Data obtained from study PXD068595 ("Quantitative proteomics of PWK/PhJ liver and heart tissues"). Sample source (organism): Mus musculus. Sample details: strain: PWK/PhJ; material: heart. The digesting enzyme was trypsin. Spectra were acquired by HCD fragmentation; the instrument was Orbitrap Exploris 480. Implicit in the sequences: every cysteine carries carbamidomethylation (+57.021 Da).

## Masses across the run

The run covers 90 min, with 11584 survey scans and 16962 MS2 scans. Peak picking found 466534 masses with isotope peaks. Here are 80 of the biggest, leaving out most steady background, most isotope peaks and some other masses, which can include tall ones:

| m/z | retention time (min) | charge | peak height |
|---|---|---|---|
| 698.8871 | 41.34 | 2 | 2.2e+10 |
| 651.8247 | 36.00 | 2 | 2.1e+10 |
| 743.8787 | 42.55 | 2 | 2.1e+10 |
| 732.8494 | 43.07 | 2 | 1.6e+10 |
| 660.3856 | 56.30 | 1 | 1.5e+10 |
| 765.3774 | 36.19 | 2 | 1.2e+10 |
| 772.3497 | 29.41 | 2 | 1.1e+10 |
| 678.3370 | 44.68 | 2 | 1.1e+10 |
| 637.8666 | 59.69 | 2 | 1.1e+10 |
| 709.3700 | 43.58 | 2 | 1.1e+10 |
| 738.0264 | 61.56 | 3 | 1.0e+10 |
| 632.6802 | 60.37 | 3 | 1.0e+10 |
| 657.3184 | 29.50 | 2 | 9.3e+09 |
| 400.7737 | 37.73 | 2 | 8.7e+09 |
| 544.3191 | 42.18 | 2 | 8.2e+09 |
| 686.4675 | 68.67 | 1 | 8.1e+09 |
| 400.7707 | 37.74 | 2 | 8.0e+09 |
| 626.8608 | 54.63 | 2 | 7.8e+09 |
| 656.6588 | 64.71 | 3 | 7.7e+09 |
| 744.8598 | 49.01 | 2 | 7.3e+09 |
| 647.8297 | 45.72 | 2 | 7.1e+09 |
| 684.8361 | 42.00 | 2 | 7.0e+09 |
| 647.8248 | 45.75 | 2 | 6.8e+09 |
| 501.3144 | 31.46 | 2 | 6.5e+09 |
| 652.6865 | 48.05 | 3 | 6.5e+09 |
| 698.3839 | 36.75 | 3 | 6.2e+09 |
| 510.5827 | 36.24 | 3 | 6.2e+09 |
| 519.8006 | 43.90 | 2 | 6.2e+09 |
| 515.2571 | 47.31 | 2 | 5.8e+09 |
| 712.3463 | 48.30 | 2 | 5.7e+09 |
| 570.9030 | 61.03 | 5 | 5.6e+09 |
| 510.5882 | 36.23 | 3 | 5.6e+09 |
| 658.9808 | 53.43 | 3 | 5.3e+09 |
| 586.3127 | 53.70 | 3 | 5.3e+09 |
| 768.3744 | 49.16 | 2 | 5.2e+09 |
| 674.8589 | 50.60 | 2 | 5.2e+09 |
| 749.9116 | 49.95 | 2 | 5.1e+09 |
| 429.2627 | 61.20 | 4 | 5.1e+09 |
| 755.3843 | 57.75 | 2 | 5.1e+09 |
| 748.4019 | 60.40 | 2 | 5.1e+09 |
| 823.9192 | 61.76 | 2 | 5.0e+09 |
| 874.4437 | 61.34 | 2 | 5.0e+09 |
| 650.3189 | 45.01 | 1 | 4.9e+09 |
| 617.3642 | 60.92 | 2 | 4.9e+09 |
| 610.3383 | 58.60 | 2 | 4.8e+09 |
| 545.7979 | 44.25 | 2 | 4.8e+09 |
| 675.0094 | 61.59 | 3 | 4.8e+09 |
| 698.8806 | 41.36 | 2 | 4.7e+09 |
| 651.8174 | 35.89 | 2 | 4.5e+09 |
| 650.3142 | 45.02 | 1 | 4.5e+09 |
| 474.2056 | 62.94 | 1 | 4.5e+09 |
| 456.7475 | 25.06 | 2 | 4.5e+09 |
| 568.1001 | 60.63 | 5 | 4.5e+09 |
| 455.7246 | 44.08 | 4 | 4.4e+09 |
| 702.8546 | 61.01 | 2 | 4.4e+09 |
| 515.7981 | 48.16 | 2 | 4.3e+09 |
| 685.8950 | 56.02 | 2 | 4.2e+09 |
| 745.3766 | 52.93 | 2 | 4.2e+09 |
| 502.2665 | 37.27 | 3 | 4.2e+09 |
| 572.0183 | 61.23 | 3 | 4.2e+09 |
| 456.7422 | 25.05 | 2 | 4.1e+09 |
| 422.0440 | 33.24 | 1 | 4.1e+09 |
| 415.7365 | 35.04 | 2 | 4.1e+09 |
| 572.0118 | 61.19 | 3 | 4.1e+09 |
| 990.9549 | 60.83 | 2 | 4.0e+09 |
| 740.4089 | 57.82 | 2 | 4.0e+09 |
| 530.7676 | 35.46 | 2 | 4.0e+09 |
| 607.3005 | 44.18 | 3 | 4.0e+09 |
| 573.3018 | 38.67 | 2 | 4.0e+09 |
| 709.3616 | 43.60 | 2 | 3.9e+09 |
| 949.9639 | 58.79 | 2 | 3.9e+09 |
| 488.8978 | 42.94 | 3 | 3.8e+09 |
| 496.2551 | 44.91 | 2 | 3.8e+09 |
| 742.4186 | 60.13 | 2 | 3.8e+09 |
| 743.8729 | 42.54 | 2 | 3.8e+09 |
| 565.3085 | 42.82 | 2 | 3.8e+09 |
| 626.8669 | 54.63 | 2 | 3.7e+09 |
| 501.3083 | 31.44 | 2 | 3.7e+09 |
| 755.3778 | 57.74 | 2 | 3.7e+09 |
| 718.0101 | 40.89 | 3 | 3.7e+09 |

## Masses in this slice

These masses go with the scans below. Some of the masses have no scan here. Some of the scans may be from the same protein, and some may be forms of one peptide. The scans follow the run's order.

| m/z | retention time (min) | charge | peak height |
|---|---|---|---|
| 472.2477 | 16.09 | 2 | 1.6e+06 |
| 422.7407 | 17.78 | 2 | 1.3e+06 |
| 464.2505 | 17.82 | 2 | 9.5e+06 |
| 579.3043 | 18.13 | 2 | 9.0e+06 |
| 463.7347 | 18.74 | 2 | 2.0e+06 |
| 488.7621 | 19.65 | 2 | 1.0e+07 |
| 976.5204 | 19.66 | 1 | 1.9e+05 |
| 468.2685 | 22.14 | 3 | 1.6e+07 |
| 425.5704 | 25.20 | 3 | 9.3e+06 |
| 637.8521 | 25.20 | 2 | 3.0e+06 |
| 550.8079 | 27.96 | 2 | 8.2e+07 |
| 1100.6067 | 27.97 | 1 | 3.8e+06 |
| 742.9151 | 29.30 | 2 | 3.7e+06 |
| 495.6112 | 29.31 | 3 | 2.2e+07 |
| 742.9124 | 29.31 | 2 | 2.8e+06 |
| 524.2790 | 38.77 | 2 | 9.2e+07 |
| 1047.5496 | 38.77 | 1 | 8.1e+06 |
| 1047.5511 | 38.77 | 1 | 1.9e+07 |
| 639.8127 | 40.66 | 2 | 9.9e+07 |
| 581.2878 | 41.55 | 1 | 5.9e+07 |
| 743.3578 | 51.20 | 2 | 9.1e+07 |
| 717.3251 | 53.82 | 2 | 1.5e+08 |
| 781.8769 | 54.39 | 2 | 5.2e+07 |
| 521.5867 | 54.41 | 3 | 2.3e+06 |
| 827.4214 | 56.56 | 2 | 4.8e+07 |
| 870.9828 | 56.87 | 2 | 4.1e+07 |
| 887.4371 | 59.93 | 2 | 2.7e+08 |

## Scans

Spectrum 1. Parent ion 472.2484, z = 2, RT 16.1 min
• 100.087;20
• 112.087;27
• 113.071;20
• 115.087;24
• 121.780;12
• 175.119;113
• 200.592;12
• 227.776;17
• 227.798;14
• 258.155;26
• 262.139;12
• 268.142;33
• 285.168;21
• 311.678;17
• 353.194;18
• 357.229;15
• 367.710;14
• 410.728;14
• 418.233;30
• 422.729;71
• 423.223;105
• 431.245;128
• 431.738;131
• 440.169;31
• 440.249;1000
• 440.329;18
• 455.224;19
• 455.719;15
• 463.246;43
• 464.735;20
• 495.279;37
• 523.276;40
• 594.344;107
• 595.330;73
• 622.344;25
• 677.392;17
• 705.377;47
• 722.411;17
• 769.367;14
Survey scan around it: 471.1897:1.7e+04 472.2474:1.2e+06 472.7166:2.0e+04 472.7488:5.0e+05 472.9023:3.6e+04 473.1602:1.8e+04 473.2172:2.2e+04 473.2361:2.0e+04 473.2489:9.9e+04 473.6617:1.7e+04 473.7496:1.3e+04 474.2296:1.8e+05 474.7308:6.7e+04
Assigned peaks: 112.087 (immonium R-NH3), 175.119 (y1), 258.155 (y2-CH4SO), 262.139 (b4(2+)), 268.142 (b2-NH3), 285.168 (b2), 311.678 (b5(2+)), 357.229 (y3-CH4SO), 440.249 (precursor-CH4SO(2+)), 463.246 (precursor-H2O(2+)), 495.279 (a4), 523.276 (b4), 594.344 (a5), 595.330 (y5-CH4SO), 622.344 (b5), 705.377 (b6-CH4SO), 769.367 (b6)
Best candidate: QRTHVM[+15.9949]R (highly likely)

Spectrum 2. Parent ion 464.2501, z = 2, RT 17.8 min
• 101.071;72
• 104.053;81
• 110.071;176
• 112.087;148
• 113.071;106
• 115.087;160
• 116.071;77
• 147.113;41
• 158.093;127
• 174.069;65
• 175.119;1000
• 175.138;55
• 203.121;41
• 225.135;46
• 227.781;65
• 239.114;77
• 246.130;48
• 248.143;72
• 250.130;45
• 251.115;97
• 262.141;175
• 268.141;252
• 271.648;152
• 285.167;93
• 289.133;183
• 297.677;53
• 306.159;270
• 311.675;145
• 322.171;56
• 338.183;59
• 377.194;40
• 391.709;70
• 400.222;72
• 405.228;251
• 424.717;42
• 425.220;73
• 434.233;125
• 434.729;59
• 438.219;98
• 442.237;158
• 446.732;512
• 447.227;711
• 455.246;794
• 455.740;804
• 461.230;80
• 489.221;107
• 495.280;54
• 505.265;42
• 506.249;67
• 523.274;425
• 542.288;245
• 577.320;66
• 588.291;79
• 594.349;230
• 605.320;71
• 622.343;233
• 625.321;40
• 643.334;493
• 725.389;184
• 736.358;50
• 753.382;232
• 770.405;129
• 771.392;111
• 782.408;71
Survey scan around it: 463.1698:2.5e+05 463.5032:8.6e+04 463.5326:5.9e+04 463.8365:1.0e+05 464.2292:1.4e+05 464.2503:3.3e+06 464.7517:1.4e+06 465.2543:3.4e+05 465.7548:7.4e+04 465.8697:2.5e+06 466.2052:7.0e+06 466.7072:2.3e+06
Against scan 1, this peptide measures about 16.00 Da lighter. Recurring here: scan 1's b2, b4, b4(2+), b5, b5(2+) and y1. Shifted by that mass: that scan's b6 to 753.382.
Assigned peaks: 101.071 (a1), 104.053 (immonium M), 110.071 (immonium H), 112.087 (immonium R-NH3), 158.093 (y1-NH3), 175.119 (y1), 239.114 (int. TH), 262.141 (b4(2+)), 268.141 (b2-NH3), 271.648 (y4(2+)), 285.167 (b2), 289.133 (y2-NH3), 306.159 (y2), 311.675 (b5(2+)), 322.171 (y5(2+)), 338.183 (int. THV), 377.194 (b6(2+)), 391.709 (y6-NH3(2+)), 400.222 (y6(2+)), 405.228 (y3), 455.246 (precursor-H2O(2+)), 455.740 (precursor-NH3(2+)), 495.280 (a4), 505.265 (b4-H2O), 506.249 (b4-NH3), 523.274 (b4), 542.288 (y4), 594.349 (a5), 605.320 (b5-NH3), 622.343 (b5), 625.321 (y5-H2O), 643.334 (y5), 725.389 (a6), 736.358 (b6-NH3), 753.382 (b6), 782.408 (y6-NH3)
Best candidate: QRTHVMR (almost certain)

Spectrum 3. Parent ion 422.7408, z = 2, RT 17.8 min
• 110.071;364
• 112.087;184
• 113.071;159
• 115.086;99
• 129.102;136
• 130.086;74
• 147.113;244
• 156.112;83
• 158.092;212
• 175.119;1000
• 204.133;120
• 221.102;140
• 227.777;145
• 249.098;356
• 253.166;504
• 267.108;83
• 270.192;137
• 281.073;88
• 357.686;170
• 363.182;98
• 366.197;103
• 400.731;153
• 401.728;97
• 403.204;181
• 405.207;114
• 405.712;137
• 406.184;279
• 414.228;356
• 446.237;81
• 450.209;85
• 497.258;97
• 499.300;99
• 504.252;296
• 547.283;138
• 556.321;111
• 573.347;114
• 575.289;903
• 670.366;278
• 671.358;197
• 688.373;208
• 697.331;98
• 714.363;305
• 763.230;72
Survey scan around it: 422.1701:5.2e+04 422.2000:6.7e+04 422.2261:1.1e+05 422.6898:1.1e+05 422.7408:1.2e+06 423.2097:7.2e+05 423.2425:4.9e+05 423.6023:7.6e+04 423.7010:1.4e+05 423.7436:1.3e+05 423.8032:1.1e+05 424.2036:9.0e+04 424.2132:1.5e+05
Assigned peaks: 112.087 (immonium R-NH3), 158.092 (y1-NH3), 175.119 (y1), 253.166 (b2-NH3), 270.192 (b2), 357.686 (y7-NH3(2+)), 366.197 (y7(2+)), 403.204 (y4), 414.228 (precursor-NH3(2+)), 499.300 (b5), 504.252 (y5), 556.321 (b6), 575.289 (y6), 670.366 (b7), 714.363 (y7-NH3)
Best candidate: LRATGGNR (almost certain)

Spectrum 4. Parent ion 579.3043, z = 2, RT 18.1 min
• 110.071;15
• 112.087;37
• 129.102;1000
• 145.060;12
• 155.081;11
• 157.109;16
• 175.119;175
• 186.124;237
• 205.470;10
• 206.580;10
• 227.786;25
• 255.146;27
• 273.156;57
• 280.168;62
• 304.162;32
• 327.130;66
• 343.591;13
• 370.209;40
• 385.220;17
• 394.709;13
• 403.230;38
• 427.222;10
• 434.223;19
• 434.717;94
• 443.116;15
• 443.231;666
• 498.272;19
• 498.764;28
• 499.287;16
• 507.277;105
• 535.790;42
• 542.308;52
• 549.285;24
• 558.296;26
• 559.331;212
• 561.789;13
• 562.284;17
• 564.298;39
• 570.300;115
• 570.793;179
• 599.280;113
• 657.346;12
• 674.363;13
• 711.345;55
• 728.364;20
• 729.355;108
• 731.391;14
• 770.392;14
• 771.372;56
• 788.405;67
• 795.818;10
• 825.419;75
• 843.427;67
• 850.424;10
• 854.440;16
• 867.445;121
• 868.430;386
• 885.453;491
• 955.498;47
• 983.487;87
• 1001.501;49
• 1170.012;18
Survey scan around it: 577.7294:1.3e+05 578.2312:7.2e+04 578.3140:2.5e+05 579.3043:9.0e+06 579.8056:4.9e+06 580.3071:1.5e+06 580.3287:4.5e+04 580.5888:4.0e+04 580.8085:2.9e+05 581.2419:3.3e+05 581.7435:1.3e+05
Assigned peaks: 112.087 (immonium R-NH3), 145.060 (b2), 155.081 (int. PG), 157.109 (y1-H2O), 175.119 (y1), 186.124 (int. GK), 255.146 (b3-H2O), 273.156 (b3), 304.162 (y2), 327.130 (int. PGGD), 370.209 (b4), 385.220 (int. VRE), 394.709 (y7(2+)), 434.223 (y8-H2O(2+)), 434.717 (y8-NH3(2+)), 443.231 (y8(2+)), 498.272 (y9-H2O(2+)), 498.764 (y9-NH3(2+)), 507.277 (y9(2+)), 535.790 (y10(2+)), 542.308 (y4-NH3), 559.331 (y4), 570.300 (precursor-H2O(2+)), 570.793 (precursor-NH3(2+)), 599.280 (b7), 674.363 (y5), 770.392 (y7-H2O), 771.372 (y7-NH3), 788.405 (y7), 854.440 (b9), 867.445 (y8-H2O), 868.430 (y8-NH3), 885.453 (y8), 955.498 (a10), 983.487 (b10)
Best candidate: SGKPGGDVRER (almost certain)

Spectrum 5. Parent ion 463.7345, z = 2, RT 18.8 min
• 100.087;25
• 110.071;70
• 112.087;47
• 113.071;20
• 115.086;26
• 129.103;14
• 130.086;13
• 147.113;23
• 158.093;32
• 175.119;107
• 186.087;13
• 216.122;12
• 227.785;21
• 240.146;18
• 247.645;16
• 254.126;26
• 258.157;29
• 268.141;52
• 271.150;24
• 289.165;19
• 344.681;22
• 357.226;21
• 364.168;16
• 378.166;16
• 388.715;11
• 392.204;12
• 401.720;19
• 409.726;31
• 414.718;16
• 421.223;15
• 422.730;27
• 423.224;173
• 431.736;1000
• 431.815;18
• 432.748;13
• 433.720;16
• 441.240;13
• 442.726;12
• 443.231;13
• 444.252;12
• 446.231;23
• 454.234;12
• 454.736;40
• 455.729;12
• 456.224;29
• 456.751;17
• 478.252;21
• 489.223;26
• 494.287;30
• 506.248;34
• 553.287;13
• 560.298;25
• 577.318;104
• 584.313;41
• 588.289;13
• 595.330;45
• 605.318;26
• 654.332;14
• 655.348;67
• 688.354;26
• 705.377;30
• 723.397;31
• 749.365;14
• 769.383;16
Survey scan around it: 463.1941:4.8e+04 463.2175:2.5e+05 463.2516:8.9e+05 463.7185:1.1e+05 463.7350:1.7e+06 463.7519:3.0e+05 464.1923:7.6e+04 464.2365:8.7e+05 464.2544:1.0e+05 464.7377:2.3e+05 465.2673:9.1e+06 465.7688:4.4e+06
Against scan 1, the neutral mass is about 17.03 Da lighter. Recurring here: that scan's y1. Shifted by that mass: that scan's b2 to 268.141, b4 to 506.248, b5 to 605.318.
Assigned peaks: 110.071 (immonium H), 112.087 (immonium R-NH3), 158.093 (y1-NH3), 175.119 (y1), 240.146 (a2), 258.157 (y2-CH4SO), 268.141 (b2), 357.226 (y3-CH4SO), 421.223 (y3), 431.736 (precursor-CH4SO(2+)), 478.252 (a4), 489.223 (b4-NH3), 494.287 (y4-CH4SO), 506.248 (b4), 577.318 (a5), 588.289 (b5-NH3), 595.330 (y5-CH4SO), 605.318 (b5), 688.354 (b6-CH4SO)
Best candidate: [-17.0265]-QRTHVM[+15.9949]R (highly likely)

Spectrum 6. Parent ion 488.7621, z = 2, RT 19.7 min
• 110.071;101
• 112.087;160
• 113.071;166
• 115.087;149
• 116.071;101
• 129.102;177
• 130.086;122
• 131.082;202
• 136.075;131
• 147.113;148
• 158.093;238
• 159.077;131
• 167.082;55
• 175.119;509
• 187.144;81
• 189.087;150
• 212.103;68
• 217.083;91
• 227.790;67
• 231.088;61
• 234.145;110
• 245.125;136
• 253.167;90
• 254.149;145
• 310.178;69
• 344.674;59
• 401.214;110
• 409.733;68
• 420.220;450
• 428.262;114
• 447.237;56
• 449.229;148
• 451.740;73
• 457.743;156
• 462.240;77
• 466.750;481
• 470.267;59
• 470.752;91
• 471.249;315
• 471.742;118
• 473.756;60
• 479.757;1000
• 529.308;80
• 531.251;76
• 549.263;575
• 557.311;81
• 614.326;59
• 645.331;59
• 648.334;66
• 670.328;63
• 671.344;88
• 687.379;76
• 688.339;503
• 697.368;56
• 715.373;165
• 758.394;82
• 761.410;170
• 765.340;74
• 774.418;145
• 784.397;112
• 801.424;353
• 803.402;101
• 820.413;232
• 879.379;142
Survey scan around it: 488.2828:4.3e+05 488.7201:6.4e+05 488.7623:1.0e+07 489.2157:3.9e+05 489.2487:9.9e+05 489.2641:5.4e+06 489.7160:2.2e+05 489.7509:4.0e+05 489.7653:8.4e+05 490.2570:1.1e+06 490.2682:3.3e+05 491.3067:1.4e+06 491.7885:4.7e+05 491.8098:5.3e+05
Assigned peaks: 112.087 (immonium R-NH3), 131.082 (a2), 158.093 (y1-NH3), 159.077 (b2), 175.119 (y1), 189.087 (int. TS), 245.125 (y2-NH3), 254.149 (b3-H2O), 344.674 (y6-NH3(2+)), 401.214 (y7-NH3(2+)), 409.733 (y7(2+)), 420.220 (y4), 428.262 (b4), 451.740 (y8-NH3(2+)), 479.757 (precursor-H2O(2+)), 531.251 (y5-H2O), 549.263 (y5), 614.326 (b6), 687.379 (a7), 688.339 (y6-NH3), 697.368 (b7-H2O), 715.373 (b7), 784.397 (b8-H2O), 801.424 (y7-NH3)
Best candidate: GTLREGTSR (almost certain)

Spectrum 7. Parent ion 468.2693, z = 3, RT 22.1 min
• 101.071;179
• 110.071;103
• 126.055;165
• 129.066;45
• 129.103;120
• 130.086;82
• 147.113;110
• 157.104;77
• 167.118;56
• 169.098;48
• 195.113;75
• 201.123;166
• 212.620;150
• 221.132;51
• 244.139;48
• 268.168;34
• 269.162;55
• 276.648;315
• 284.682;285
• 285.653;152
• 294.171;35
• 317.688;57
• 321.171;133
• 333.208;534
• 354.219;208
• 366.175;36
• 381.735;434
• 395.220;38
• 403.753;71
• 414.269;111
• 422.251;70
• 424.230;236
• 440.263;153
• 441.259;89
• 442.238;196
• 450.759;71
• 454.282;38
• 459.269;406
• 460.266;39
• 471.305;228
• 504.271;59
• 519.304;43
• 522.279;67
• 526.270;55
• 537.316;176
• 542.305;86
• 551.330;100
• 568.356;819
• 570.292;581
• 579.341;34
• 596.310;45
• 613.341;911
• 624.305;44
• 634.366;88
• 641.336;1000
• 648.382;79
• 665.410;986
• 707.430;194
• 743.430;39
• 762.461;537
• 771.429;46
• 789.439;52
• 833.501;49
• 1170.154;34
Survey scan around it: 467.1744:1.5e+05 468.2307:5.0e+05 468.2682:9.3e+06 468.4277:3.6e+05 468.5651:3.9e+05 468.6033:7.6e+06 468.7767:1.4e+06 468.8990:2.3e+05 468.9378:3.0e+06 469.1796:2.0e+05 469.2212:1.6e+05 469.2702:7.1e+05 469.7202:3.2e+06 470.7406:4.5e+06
Assigned peaks: 101.071 (immonium Q), 129.103 (y1-H2O), 130.086 (y1-NH3), 147.113 (y1), 167.118 (int. PP-CO), 169.098 (int. AP), 195.113 (int. PP), 212.620 (b4-H2O(2+)), 244.139 (b2), 276.648 (b5-H2O(2+)), 284.682 (y5(2+)), 285.653 (b5(2+)), 321.171 (b6(2+)), 333.208 (y6(2+)), 381.735 (y7(2+)), 422.251 (int. PPAR), 424.230 (b4-H2O), 442.238 (b4), 454.282 (y4-NH3), 471.305 (y4), 519.304 (int. PPPAR), 551.330 (y5-NH3), 568.356 (y5), 613.341 (a6), 624.305 (b6-NH3), 641.336 (b6), 648.382 (y6-NH3), 665.410 (y6), 762.461 (y7), 833.501 (y8)
Best candidate: RSPTQAPPPPARK (almost certain)

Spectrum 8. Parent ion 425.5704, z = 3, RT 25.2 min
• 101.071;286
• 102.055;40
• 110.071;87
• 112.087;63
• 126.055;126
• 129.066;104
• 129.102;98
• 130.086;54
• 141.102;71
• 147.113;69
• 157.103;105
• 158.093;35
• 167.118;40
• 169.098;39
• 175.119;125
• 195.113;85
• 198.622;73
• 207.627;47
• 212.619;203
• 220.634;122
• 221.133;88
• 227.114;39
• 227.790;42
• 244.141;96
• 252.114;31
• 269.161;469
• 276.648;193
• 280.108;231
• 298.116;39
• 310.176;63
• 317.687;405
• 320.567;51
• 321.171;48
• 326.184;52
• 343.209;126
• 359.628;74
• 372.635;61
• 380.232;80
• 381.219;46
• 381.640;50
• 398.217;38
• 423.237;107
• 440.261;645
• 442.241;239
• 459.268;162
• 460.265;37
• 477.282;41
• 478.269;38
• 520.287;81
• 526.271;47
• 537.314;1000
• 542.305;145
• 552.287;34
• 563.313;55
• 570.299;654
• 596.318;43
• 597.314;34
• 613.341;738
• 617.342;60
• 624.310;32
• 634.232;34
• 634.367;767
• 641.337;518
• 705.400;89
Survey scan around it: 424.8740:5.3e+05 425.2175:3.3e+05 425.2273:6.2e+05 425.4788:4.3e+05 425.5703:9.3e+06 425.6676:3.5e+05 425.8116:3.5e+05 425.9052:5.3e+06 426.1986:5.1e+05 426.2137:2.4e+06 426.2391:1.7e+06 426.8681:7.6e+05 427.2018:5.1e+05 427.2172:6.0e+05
Against scan 7, the neutral mass is about 128.10 Da lighter. Shared peaks include scan 7's b2, b4, b6 and b6(2+). Shifted by that mass, divided by the ion's charge: scan 7's y4 to 343.209 (y3 here), y5 to 440.261 (y4 here), y5(2+) to 220.634 (y4(2+) here), y6 to 537.314 (y5 here), y6(2+) to 269.161 (y5(2+) here).
Assigned peaks: 101.071 (immonium Q), 112.087 (immonium R-NH3), 141.102 (int. AP-CO), 158.093 (y1-NH3), 167.118 (int. PP-CO), 169.098 (int. AP), 175.119 (y1), 195.113 (int. PP), 212.619 (b4-H2O(2+)), 220.634 (y4(2+)), 227.114 (b2-NH3), 244.141 (b2), 269.161 (y5(2+)), 276.648 (b5-H2O(2+)), 317.687 (y6(2+)), 321.171 (b6(2+)), 326.184 (y3-NH3), 343.209 (y3), 423.237 (y4-NH3), 440.261 (y4), 442.241 (b4), 520.287 (y5-NH3), 537.314 (y5), 542.305 (a5), 552.287 (b5-H2O), 570.299 (b5), 613.341 (a6), 617.342 (y6-NH3), 624.310 (b6-NH3), 634.367 (y6), 641.337 (b6), 705.400 (y7)
Best candidate: RSPTQAPPPPAR (almost certain)

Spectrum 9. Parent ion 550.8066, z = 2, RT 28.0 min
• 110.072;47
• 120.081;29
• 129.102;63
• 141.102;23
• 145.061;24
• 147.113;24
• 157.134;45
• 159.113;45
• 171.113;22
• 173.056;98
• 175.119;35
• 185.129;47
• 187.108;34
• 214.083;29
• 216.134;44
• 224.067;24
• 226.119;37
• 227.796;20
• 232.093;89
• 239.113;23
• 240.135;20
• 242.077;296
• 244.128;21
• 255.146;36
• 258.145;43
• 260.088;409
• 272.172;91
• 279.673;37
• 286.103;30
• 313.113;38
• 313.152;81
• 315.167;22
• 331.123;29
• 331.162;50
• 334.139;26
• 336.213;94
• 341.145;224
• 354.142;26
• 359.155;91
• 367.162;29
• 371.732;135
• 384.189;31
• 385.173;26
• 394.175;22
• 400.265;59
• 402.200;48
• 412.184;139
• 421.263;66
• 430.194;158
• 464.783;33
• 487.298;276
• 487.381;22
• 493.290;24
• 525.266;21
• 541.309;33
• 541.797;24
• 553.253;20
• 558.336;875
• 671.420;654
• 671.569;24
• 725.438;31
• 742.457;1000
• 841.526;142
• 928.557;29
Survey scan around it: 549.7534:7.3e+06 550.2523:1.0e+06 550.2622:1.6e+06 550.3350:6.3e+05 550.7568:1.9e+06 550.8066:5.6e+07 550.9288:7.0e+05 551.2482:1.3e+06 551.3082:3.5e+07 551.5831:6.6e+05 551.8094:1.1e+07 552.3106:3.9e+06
Assigned peaks: 145.061 (a2), 157.134 (int. AI-CO), 159.113 (int. SV-CO), 171.113 (int. VA), 173.056 (b2), 175.119 (y1), 185.129 (int. AI), 187.108 (int. SV), 216.134 (int. SK), 226.119 (int. GSV-H2O), 232.093 (a3), 240.135 (int. SVA-H2O), 242.077 (b3-H2O), 244.128 (int. GSV), 255.146 (y2-NH3), 258.145 (int. SVA), 260.088 (b3), 272.172 (y2), 279.673 (y5(2+)), 315.167 (int. GSVA), 331.162 (a4), 336.213 (y6(2+)), 341.145 (b4-H2O), 359.155 (b4), 371.732 (y7(2+)), 400.265 (y3), 402.200 (a5), 412.184 (b5-H2O), 421.263 (y8(2+)), 430.194 (b5), 464.783 (y9(2+)), 487.298 (y4), 493.290 (y10(2+)), 525.266 (b6-H2O), 541.309 (y5-NH3), 541.797 (precursor-H2O(2+)), 558.336 (y5), 671.420 (y6), 725.438 (y7-NH3), 742.457 (y7), 841.526 (y8), 928.557 (y9)
Best candidate: DGSVAIASKPR (almost certain)

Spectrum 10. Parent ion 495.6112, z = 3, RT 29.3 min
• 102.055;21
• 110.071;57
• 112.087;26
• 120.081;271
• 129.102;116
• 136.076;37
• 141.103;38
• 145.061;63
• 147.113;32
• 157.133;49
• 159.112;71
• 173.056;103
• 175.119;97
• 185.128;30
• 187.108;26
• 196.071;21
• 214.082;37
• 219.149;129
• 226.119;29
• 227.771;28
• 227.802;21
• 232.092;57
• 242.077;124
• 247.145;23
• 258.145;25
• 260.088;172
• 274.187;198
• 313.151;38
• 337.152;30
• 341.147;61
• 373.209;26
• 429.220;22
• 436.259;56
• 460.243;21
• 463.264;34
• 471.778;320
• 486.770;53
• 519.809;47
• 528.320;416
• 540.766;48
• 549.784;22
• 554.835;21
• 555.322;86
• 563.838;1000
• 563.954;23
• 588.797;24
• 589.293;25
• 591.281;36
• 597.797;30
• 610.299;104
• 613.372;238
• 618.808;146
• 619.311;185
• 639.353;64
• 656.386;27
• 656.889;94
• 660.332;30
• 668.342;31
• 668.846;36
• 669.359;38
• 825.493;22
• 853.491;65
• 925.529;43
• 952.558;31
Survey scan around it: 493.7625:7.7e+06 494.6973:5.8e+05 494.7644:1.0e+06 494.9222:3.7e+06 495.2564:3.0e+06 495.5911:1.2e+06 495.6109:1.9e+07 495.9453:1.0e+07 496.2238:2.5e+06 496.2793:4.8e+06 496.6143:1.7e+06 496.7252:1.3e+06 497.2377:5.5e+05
Against scan 9, the neutral mass is about 384.21 Da heavier. Recurring here: that scan's b2, b3 and y1. Shifted by that mass, divided by the ion's charge: that scan's y2 to 656.386 (y5 here), y5(2+) to 471.778 (y8(2+) here), y6(2+) to 528.320 (y9(2+) here), y7(2+) to 563.838 (y10(2+) here), y8(2+) to 613.372 (y11(2+) here).
Assigned peaks: 102.055 (immonium E), 112.087 (immonium R-NH3), 145.061 (a2), 157.133 (int. AI-CO), 159.112 (int. SV-CO), 173.056 (b2), 175.119 (y1), 185.128 (int. AI), 187.108 (int. SV), 232.092 (a3), 242.077 (b3-H2O), 258.145 (int. SVA), 260.088 (b3), 274.187 (y2), 341.147 (b4-H2O), 436.259 (y7(2+)), 463.264 (y8-NH3(2+)), 471.778 (y8(2+)), 519.809 (y9-NH3(2+)), 528.320 (y9(2+)), 554.835 (y10-H2O(2+)), 555.322 (y10-NH3(2+)), 563.838 (y10(2+)), 613.372 (y11(2+)), 639.353 (y5-NH3), 656.386 (y5), 656.889 (y12(2+)), 925.529 (y8-NH3)
Best candidate: DGSVAIASKPREVR (almost certain)

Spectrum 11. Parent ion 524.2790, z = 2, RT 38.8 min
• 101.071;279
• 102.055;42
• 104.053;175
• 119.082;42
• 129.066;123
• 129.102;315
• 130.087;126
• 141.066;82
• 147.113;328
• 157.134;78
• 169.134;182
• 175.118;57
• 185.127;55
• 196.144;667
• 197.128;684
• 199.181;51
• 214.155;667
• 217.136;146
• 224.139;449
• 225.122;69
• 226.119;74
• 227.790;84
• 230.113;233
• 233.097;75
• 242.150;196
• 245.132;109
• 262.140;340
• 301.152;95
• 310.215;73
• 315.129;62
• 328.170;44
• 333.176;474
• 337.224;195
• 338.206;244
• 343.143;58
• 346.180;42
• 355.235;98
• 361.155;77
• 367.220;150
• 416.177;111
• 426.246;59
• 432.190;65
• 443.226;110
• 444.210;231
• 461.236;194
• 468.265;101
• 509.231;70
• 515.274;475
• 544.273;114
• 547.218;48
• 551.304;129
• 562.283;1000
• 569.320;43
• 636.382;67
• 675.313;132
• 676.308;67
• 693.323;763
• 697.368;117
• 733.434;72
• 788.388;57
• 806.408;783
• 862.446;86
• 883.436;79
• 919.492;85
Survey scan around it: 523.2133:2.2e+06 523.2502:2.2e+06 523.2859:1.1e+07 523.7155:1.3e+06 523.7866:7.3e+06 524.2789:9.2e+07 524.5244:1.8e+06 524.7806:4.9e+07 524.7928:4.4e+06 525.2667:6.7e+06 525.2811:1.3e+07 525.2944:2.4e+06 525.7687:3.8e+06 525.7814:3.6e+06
Assigned peaks: 101.071 (a1), 104.053 (immonium M), 129.102 (y1-H2O), 130.087 (y1-NH3), 147.113 (y1), 214.155 (a2), 217.136 (int. LM-CO), 224.139 (b2-H2O), 225.122 (b2-NH3), 230.113 (int. TQ), 233.097 (int. MT), 242.150 (b2), 245.132 (int. LM), 262.140 (y2), 301.152 (int. TQA), 315.129 (int. QAD), 328.170 (int. LMT-H2O), 333.176 (y3), 337.224 (b3-H2O), 338.206 (b3-NH3), 343.143 (int. MTQ-H2O), 346.180 (int. LMT), 355.235 (b3), 361.155 (int. MTQ), 416.177 (int. TQAD), 432.190 (int. MTQA), 443.226 (y4-H2O), 444.210 (y4-NH3), 461.236 (y4), 468.265 (b4-H2O), 515.274 (precursor-H2O(2+)), 544.273 (y5-H2O), 562.283 (y5), 675.313 (y6-H2O), 693.323 (y6), 697.368 (b6-H2O), 806.408 (y7), 883.436 (b8-H2O), 919.492 (y8)
Best candidate: QLLMTQADK (almost certain)

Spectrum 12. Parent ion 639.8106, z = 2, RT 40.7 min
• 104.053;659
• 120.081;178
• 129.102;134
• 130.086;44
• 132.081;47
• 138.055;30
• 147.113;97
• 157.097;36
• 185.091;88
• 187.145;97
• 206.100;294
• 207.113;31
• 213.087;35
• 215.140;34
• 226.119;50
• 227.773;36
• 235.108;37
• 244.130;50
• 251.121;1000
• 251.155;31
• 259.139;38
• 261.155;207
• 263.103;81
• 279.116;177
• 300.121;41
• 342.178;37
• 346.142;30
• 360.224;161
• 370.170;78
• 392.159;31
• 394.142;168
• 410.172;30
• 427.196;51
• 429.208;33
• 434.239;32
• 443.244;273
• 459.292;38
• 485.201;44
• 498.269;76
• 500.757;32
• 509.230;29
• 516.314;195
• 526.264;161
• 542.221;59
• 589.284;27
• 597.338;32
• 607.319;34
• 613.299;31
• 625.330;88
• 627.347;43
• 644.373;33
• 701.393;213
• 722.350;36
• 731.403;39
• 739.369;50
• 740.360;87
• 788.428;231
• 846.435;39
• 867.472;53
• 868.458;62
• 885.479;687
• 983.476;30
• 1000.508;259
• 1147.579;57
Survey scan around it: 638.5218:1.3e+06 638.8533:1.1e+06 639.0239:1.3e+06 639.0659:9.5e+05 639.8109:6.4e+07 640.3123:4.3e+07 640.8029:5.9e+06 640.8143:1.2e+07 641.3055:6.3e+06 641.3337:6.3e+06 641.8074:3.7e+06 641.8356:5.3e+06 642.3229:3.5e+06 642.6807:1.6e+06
Assigned peaks: 104.053 (immonium M), 120.081 (immonium F), 129.102 (y1-H2O), 130.086 (y1-NH3), 147.113 (y1), 157.097 (int. GV), 185.091 (int. PS), 213.087 (int. DP), 235.108 (int. FD-CO), 244.130 (y2-NH3), 251.121 (a2), 261.155 (y2), 263.103 (int. FD), 279.116 (b2), 300.121 (int. DPS), 342.178 (int. GQGV), 360.224 (y3), 370.170 (int. PSGQ), 394.142 (b3), 427.196 (int. PSGQG), 434.239 (y9-H2O(2+)), 443.244 (y9(2+)), 459.292 (y4), 500.757 (y10(2+)), 516.314 (y5), 526.264 (int. PSGQGV), 627.347 (y6-NH3), 644.373 (y6), 701.393 (y7), 788.428 (y8), 867.472 (y9-H2O), 868.458 (y9-NH3), 885.479 (y9), 983.476 (y10-NH3), 1000.508 (y10), 1147.579 (y11)
Best candidate: MFDPSGQGVVNK (almost certain)

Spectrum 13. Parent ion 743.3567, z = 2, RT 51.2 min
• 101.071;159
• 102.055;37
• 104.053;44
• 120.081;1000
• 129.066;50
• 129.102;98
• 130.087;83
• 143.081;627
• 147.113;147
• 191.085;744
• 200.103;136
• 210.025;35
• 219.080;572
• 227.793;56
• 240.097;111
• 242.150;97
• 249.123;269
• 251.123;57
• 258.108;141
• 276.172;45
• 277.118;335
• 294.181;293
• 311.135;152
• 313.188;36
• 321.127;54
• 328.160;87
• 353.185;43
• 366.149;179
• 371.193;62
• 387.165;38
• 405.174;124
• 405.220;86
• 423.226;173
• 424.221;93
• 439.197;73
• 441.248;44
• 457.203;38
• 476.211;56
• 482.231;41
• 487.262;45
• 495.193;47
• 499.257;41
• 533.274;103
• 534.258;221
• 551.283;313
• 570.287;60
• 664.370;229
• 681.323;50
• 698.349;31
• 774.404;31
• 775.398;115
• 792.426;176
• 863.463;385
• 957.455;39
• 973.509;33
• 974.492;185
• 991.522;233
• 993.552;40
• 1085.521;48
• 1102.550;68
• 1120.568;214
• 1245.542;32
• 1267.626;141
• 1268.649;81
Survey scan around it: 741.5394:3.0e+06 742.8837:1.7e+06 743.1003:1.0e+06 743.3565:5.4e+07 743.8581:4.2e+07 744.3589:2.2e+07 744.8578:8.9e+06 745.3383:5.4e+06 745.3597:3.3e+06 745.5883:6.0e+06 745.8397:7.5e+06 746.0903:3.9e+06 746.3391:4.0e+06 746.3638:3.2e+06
Assigned peaks: 101.071 (immonium Q), 102.055 (immonium E), 104.053 (immonium M), 120.081 (immonium F), 129.102 (y1-H2O), 130.087 (y1-NH3), 147.113 (y1), 191.085 (a2), 200.103 (int. QA), 219.080 (b2), 240.097 (int. EQ-H2O), 242.150 (int. QI), 249.123 (int. FE-CO), 258.108 (int. EQ), 276.172 (y2-H2O), 277.118 (int. FE), 294.181 (y2), 313.188 (int. AQI), 328.160 (int. QAQ), 353.185 (int. IQE-H2O), 366.149 (b3), 371.193 (int. IQE), 387.165 (int. FEQ-H2O), 405.174 (int. FEQ), 423.226 (y3), 441.248 (int. QAQI), 457.203 (int. EQAQ), 476.211 (int. FEQA), 487.262 (y8-H2O(2+)), 495.193 (b4), 533.274 (y4-H2O), 534.258 (y4-NH3), 551.283 (y4), 664.370 (y5), 775.398 (y6-NH3), 792.426 (y6), 863.463 (y7), 973.509 (y8-H2O), 974.492 (y8-NH3), 991.522 (y8), 1102.550 (y9-H2O), 1120.568 (y9), 1267.626 (y10)
Best candidate: SMFEQAQIQEFK (almost certain)

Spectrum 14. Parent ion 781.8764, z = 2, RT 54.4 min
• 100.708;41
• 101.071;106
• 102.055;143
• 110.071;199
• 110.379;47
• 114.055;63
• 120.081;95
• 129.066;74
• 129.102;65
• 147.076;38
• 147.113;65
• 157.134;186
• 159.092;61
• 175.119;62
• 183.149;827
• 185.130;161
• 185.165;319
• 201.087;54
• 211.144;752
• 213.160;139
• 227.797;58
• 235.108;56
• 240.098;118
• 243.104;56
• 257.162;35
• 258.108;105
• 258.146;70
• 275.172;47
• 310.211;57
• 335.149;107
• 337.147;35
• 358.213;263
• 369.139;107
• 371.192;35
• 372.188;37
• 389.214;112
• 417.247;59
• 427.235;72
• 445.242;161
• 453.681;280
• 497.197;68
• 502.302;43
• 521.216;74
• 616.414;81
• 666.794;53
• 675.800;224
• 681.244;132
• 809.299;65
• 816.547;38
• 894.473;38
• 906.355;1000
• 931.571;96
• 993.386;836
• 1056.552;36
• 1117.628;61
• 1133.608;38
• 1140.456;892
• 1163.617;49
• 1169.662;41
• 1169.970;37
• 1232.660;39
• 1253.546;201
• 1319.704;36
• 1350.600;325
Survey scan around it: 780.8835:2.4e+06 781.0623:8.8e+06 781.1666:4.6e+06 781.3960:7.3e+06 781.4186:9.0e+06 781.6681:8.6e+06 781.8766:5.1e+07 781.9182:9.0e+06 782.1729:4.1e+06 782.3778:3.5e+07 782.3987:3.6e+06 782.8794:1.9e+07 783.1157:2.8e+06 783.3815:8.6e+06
Assigned peaks: 101.071 (immonium Q), 102.055 (immonium E), 120.081 (immonium F), 175.119 (y1), 183.149 (int. IP-CO), 185.165 (a2), 211.144 (int. IP), 213.160 (b2), 235.108 (int. FS), 310.211 (b3), 335.149 (y2), 358.213 (int. PLF), 445.242 (int. PLFS), 453.681 (y7(2+)), 497.197 (y8(2+)), 521.216 (y4), 666.794 (y11-H2O(2+)), 675.800 (y11(2+)), 681.244 (y5), 809.299 (y6), 906.355 (y7), 993.386 (y8), 1140.456 (y9), 1253.546 (y10), 1350.600 (y11)
Best candidate: VIPLFSPQCGECR (almost certain)

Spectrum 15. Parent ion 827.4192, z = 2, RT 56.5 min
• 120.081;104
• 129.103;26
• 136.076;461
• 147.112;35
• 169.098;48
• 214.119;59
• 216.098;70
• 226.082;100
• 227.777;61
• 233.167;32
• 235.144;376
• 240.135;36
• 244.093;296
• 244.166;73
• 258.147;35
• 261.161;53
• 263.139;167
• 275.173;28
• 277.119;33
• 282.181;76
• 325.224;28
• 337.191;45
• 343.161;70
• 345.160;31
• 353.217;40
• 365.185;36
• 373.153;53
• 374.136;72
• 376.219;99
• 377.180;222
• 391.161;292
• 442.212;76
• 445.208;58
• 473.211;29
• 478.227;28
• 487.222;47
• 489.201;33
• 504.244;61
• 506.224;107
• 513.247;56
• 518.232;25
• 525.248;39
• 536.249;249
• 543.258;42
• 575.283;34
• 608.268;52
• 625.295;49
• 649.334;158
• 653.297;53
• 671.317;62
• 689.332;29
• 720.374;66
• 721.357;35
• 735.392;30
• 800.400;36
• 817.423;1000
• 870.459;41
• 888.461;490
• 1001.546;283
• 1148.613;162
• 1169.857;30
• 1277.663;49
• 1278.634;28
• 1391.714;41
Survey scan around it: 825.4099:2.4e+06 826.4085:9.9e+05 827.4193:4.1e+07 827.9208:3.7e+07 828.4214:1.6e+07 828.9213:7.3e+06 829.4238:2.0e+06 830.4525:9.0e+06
Assigned peaks: 120.081 (immonium F), 129.103 (y1-H2O), 136.076 (immonium Y), 147.112 (y1), 169.098 (int. AP), 214.119 (int. VN), 216.098 (int. NE-CO), 226.082 (int. NE-H2O), 233.167 (int. FL-CO), 235.144 (a2), 240.135 (int. APA), 244.093 (int. NE), 258.147 (y2-NH3), 261.161 (int. FL), 263.139 (b2), 275.173 (y2), 277.119 (int. EF), 282.181 (int. LAP), 343.161 (int. VNE), 345.160 (int. ALC), 353.217 (int. LAPA), 373.153 (int. NEF-H2O), 376.219 (y3), 377.180 (b3), 391.161 (int. NEF), 442.212 (int. PALC), 478.227 (a4), 489.201 (b4-NH3), 504.244 (int. NEFL), 506.224 (b4), 518.232 (y4-H2O), 536.249 (y4), 543.258 (int. PALCT), 625.295 (a5), 649.334 (y5), 653.297 (b5), 671.317 (int. PALCTQ), 720.374 (y6), 800.400 (y7-NH3), 817.423 (y7), 870.459 (y8-H2O), 888.461 (y8), 1001.546 (y9), 1148.613 (y10), 1277.663 (y11), 1278.634 (b11), 1391.714 (y12)
Best candidate: YVNEFLAPALCTQK (almost certain)

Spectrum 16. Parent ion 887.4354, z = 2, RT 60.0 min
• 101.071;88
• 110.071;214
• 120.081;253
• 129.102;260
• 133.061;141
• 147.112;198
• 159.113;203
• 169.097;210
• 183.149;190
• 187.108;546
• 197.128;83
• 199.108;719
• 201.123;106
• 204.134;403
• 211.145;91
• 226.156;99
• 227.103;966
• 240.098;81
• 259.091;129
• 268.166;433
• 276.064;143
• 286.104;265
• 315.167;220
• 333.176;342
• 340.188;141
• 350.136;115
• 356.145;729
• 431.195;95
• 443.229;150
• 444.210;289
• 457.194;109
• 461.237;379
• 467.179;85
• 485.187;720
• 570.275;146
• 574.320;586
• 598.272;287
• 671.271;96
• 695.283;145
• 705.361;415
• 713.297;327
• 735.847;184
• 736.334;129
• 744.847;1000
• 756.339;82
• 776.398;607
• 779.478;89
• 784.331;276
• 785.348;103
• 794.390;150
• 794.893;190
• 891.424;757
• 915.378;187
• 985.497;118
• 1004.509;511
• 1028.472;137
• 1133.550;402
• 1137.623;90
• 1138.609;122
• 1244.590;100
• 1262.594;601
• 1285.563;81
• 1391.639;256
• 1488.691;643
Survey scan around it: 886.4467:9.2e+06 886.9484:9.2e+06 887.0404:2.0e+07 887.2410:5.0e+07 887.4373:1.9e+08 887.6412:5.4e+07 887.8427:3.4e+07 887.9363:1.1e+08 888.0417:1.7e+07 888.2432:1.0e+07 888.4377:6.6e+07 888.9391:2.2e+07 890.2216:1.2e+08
Assigned peaks: 101.071 (immonium Q), 129.102 (y1-H2O), 147.112 (y1), 159.113 (a2), 169.097 (b2-H2O), 187.108 (b2), 197.128 (int. VP), 199.108 (int. PE-CO), 204.134 (y2), 227.103 (int. PE), 259.091 (int. EE), 268.166 (b3-H2O), 315.167 (y3-H2O), 333.176 (y3), 356.145 (int. PEE), 431.195 (int. LDAM), 443.229 (y4-H2O), 444.210 (y4-NH3), 461.237 (y4), 485.187 (int. PEEE), 574.320 (y5), 598.272 (int. PEEEL), 705.361 (y6), 713.297 (int. PEEELD), 735.847 (y13-H2O(2+)), 736.334 (y13-NH3(2+)), 744.847 (y13(2+)), 776.398 (y7), 794.390 (y14(2+)), 794.893 (y14(2+)+i), 891.424 (y8), 1004.509 (y9), 1133.550 (y10), 1244.590 (y11-H2O), 1262.594 (y11), 1391.639 (y12), 1488.691 (y13)
Best candidate: VSVPEEELDAMLQEGK (almost certain)

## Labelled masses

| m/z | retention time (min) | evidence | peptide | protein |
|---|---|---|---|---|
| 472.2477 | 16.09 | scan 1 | QRTHVM[+15.9949]R | Ndufa6 |
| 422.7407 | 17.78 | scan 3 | LRATGGNR | Rps14 |
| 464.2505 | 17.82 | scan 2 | QRTHVMR | Ndufa6 |
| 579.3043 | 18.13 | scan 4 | SGKPGGDVRER | Oxct1 |
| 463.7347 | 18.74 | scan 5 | [-17.0265]-QRTHVM[+15.9949]R | Ndufa6 |
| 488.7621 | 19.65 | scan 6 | GTLREGTSR | Adh1 |
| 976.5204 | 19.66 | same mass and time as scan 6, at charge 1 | GTLREGTSR | Adh1 |
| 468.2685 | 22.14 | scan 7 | RSPTQAPPPPARK | Sorbs2 |
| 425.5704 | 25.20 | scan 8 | RSPTQAPPPPAR | Sorbs2 |
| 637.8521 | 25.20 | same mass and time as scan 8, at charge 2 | RSPTQAPPPPAR | Sorbs2 |
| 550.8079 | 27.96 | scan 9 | DGSVAIASKPR | Oxct1 |
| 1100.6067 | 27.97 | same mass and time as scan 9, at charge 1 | DGSVAIASKPR | Oxct1 |
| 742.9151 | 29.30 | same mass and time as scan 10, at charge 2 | DGSVAIASKPREVR | Oxct1 |
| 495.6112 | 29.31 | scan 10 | DGSVAIASKPREVR | Oxct1 |
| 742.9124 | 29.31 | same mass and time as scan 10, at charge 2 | DGSVAIASKPREVR | Oxct1 |
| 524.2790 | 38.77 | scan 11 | QLLMTQADK | Myl7 |
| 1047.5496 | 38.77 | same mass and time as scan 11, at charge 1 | QLLMTQADK | Myl7 |
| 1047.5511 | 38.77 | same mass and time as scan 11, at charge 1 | QLLMTQADK | Myl7 |
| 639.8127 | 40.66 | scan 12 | MFDPSGQGVVNK | Myl7 |
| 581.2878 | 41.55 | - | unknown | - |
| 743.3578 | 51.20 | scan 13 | SMFEQAQIQEFK | Myl7 |
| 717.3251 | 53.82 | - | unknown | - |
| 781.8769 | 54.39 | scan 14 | VIPLFSPQCGECR | Adh1 |
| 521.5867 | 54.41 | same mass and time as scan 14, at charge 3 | VIPLFSPQCGECR | Adh1 |
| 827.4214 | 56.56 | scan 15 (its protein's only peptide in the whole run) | YVNEFLAPALCTQK | Eno1 (rests on one peptide) |
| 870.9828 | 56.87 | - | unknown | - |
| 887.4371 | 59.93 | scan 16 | VSVPEEELDAMLQEGK | Myl7 |

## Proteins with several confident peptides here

- Scans 4, 9 and 10: 3 peptides of Succinyl-CoA:3-ketoacid coenzyme A transferase 1, mitochondrial (Oxct1, Q9D0K2). These scans cover residues 177-190 and 294-304 of its 520 residues.
- Scans 6 and 14: 2 peptides of Alcohol dehydrogenase 1 (Adh1, P00329). These scans cover residues 90-102 and 122-130 of its 375 residues.
- Scans 7 and 8: 2 peptides of Sorbin and SH3 domain containing 2 (Sorbs2, D3Z0N2). These scans cover residues 27-39 of its 57 residues.
- Scans 11, 12, 13 and 16: 4 peptides of Myosin regulatory light chain 2, atrial isoform (Myl7, Q9QVP4). These scans cover residues 27-38, 67-82, 113-124 and 129-137 of its 175 residues.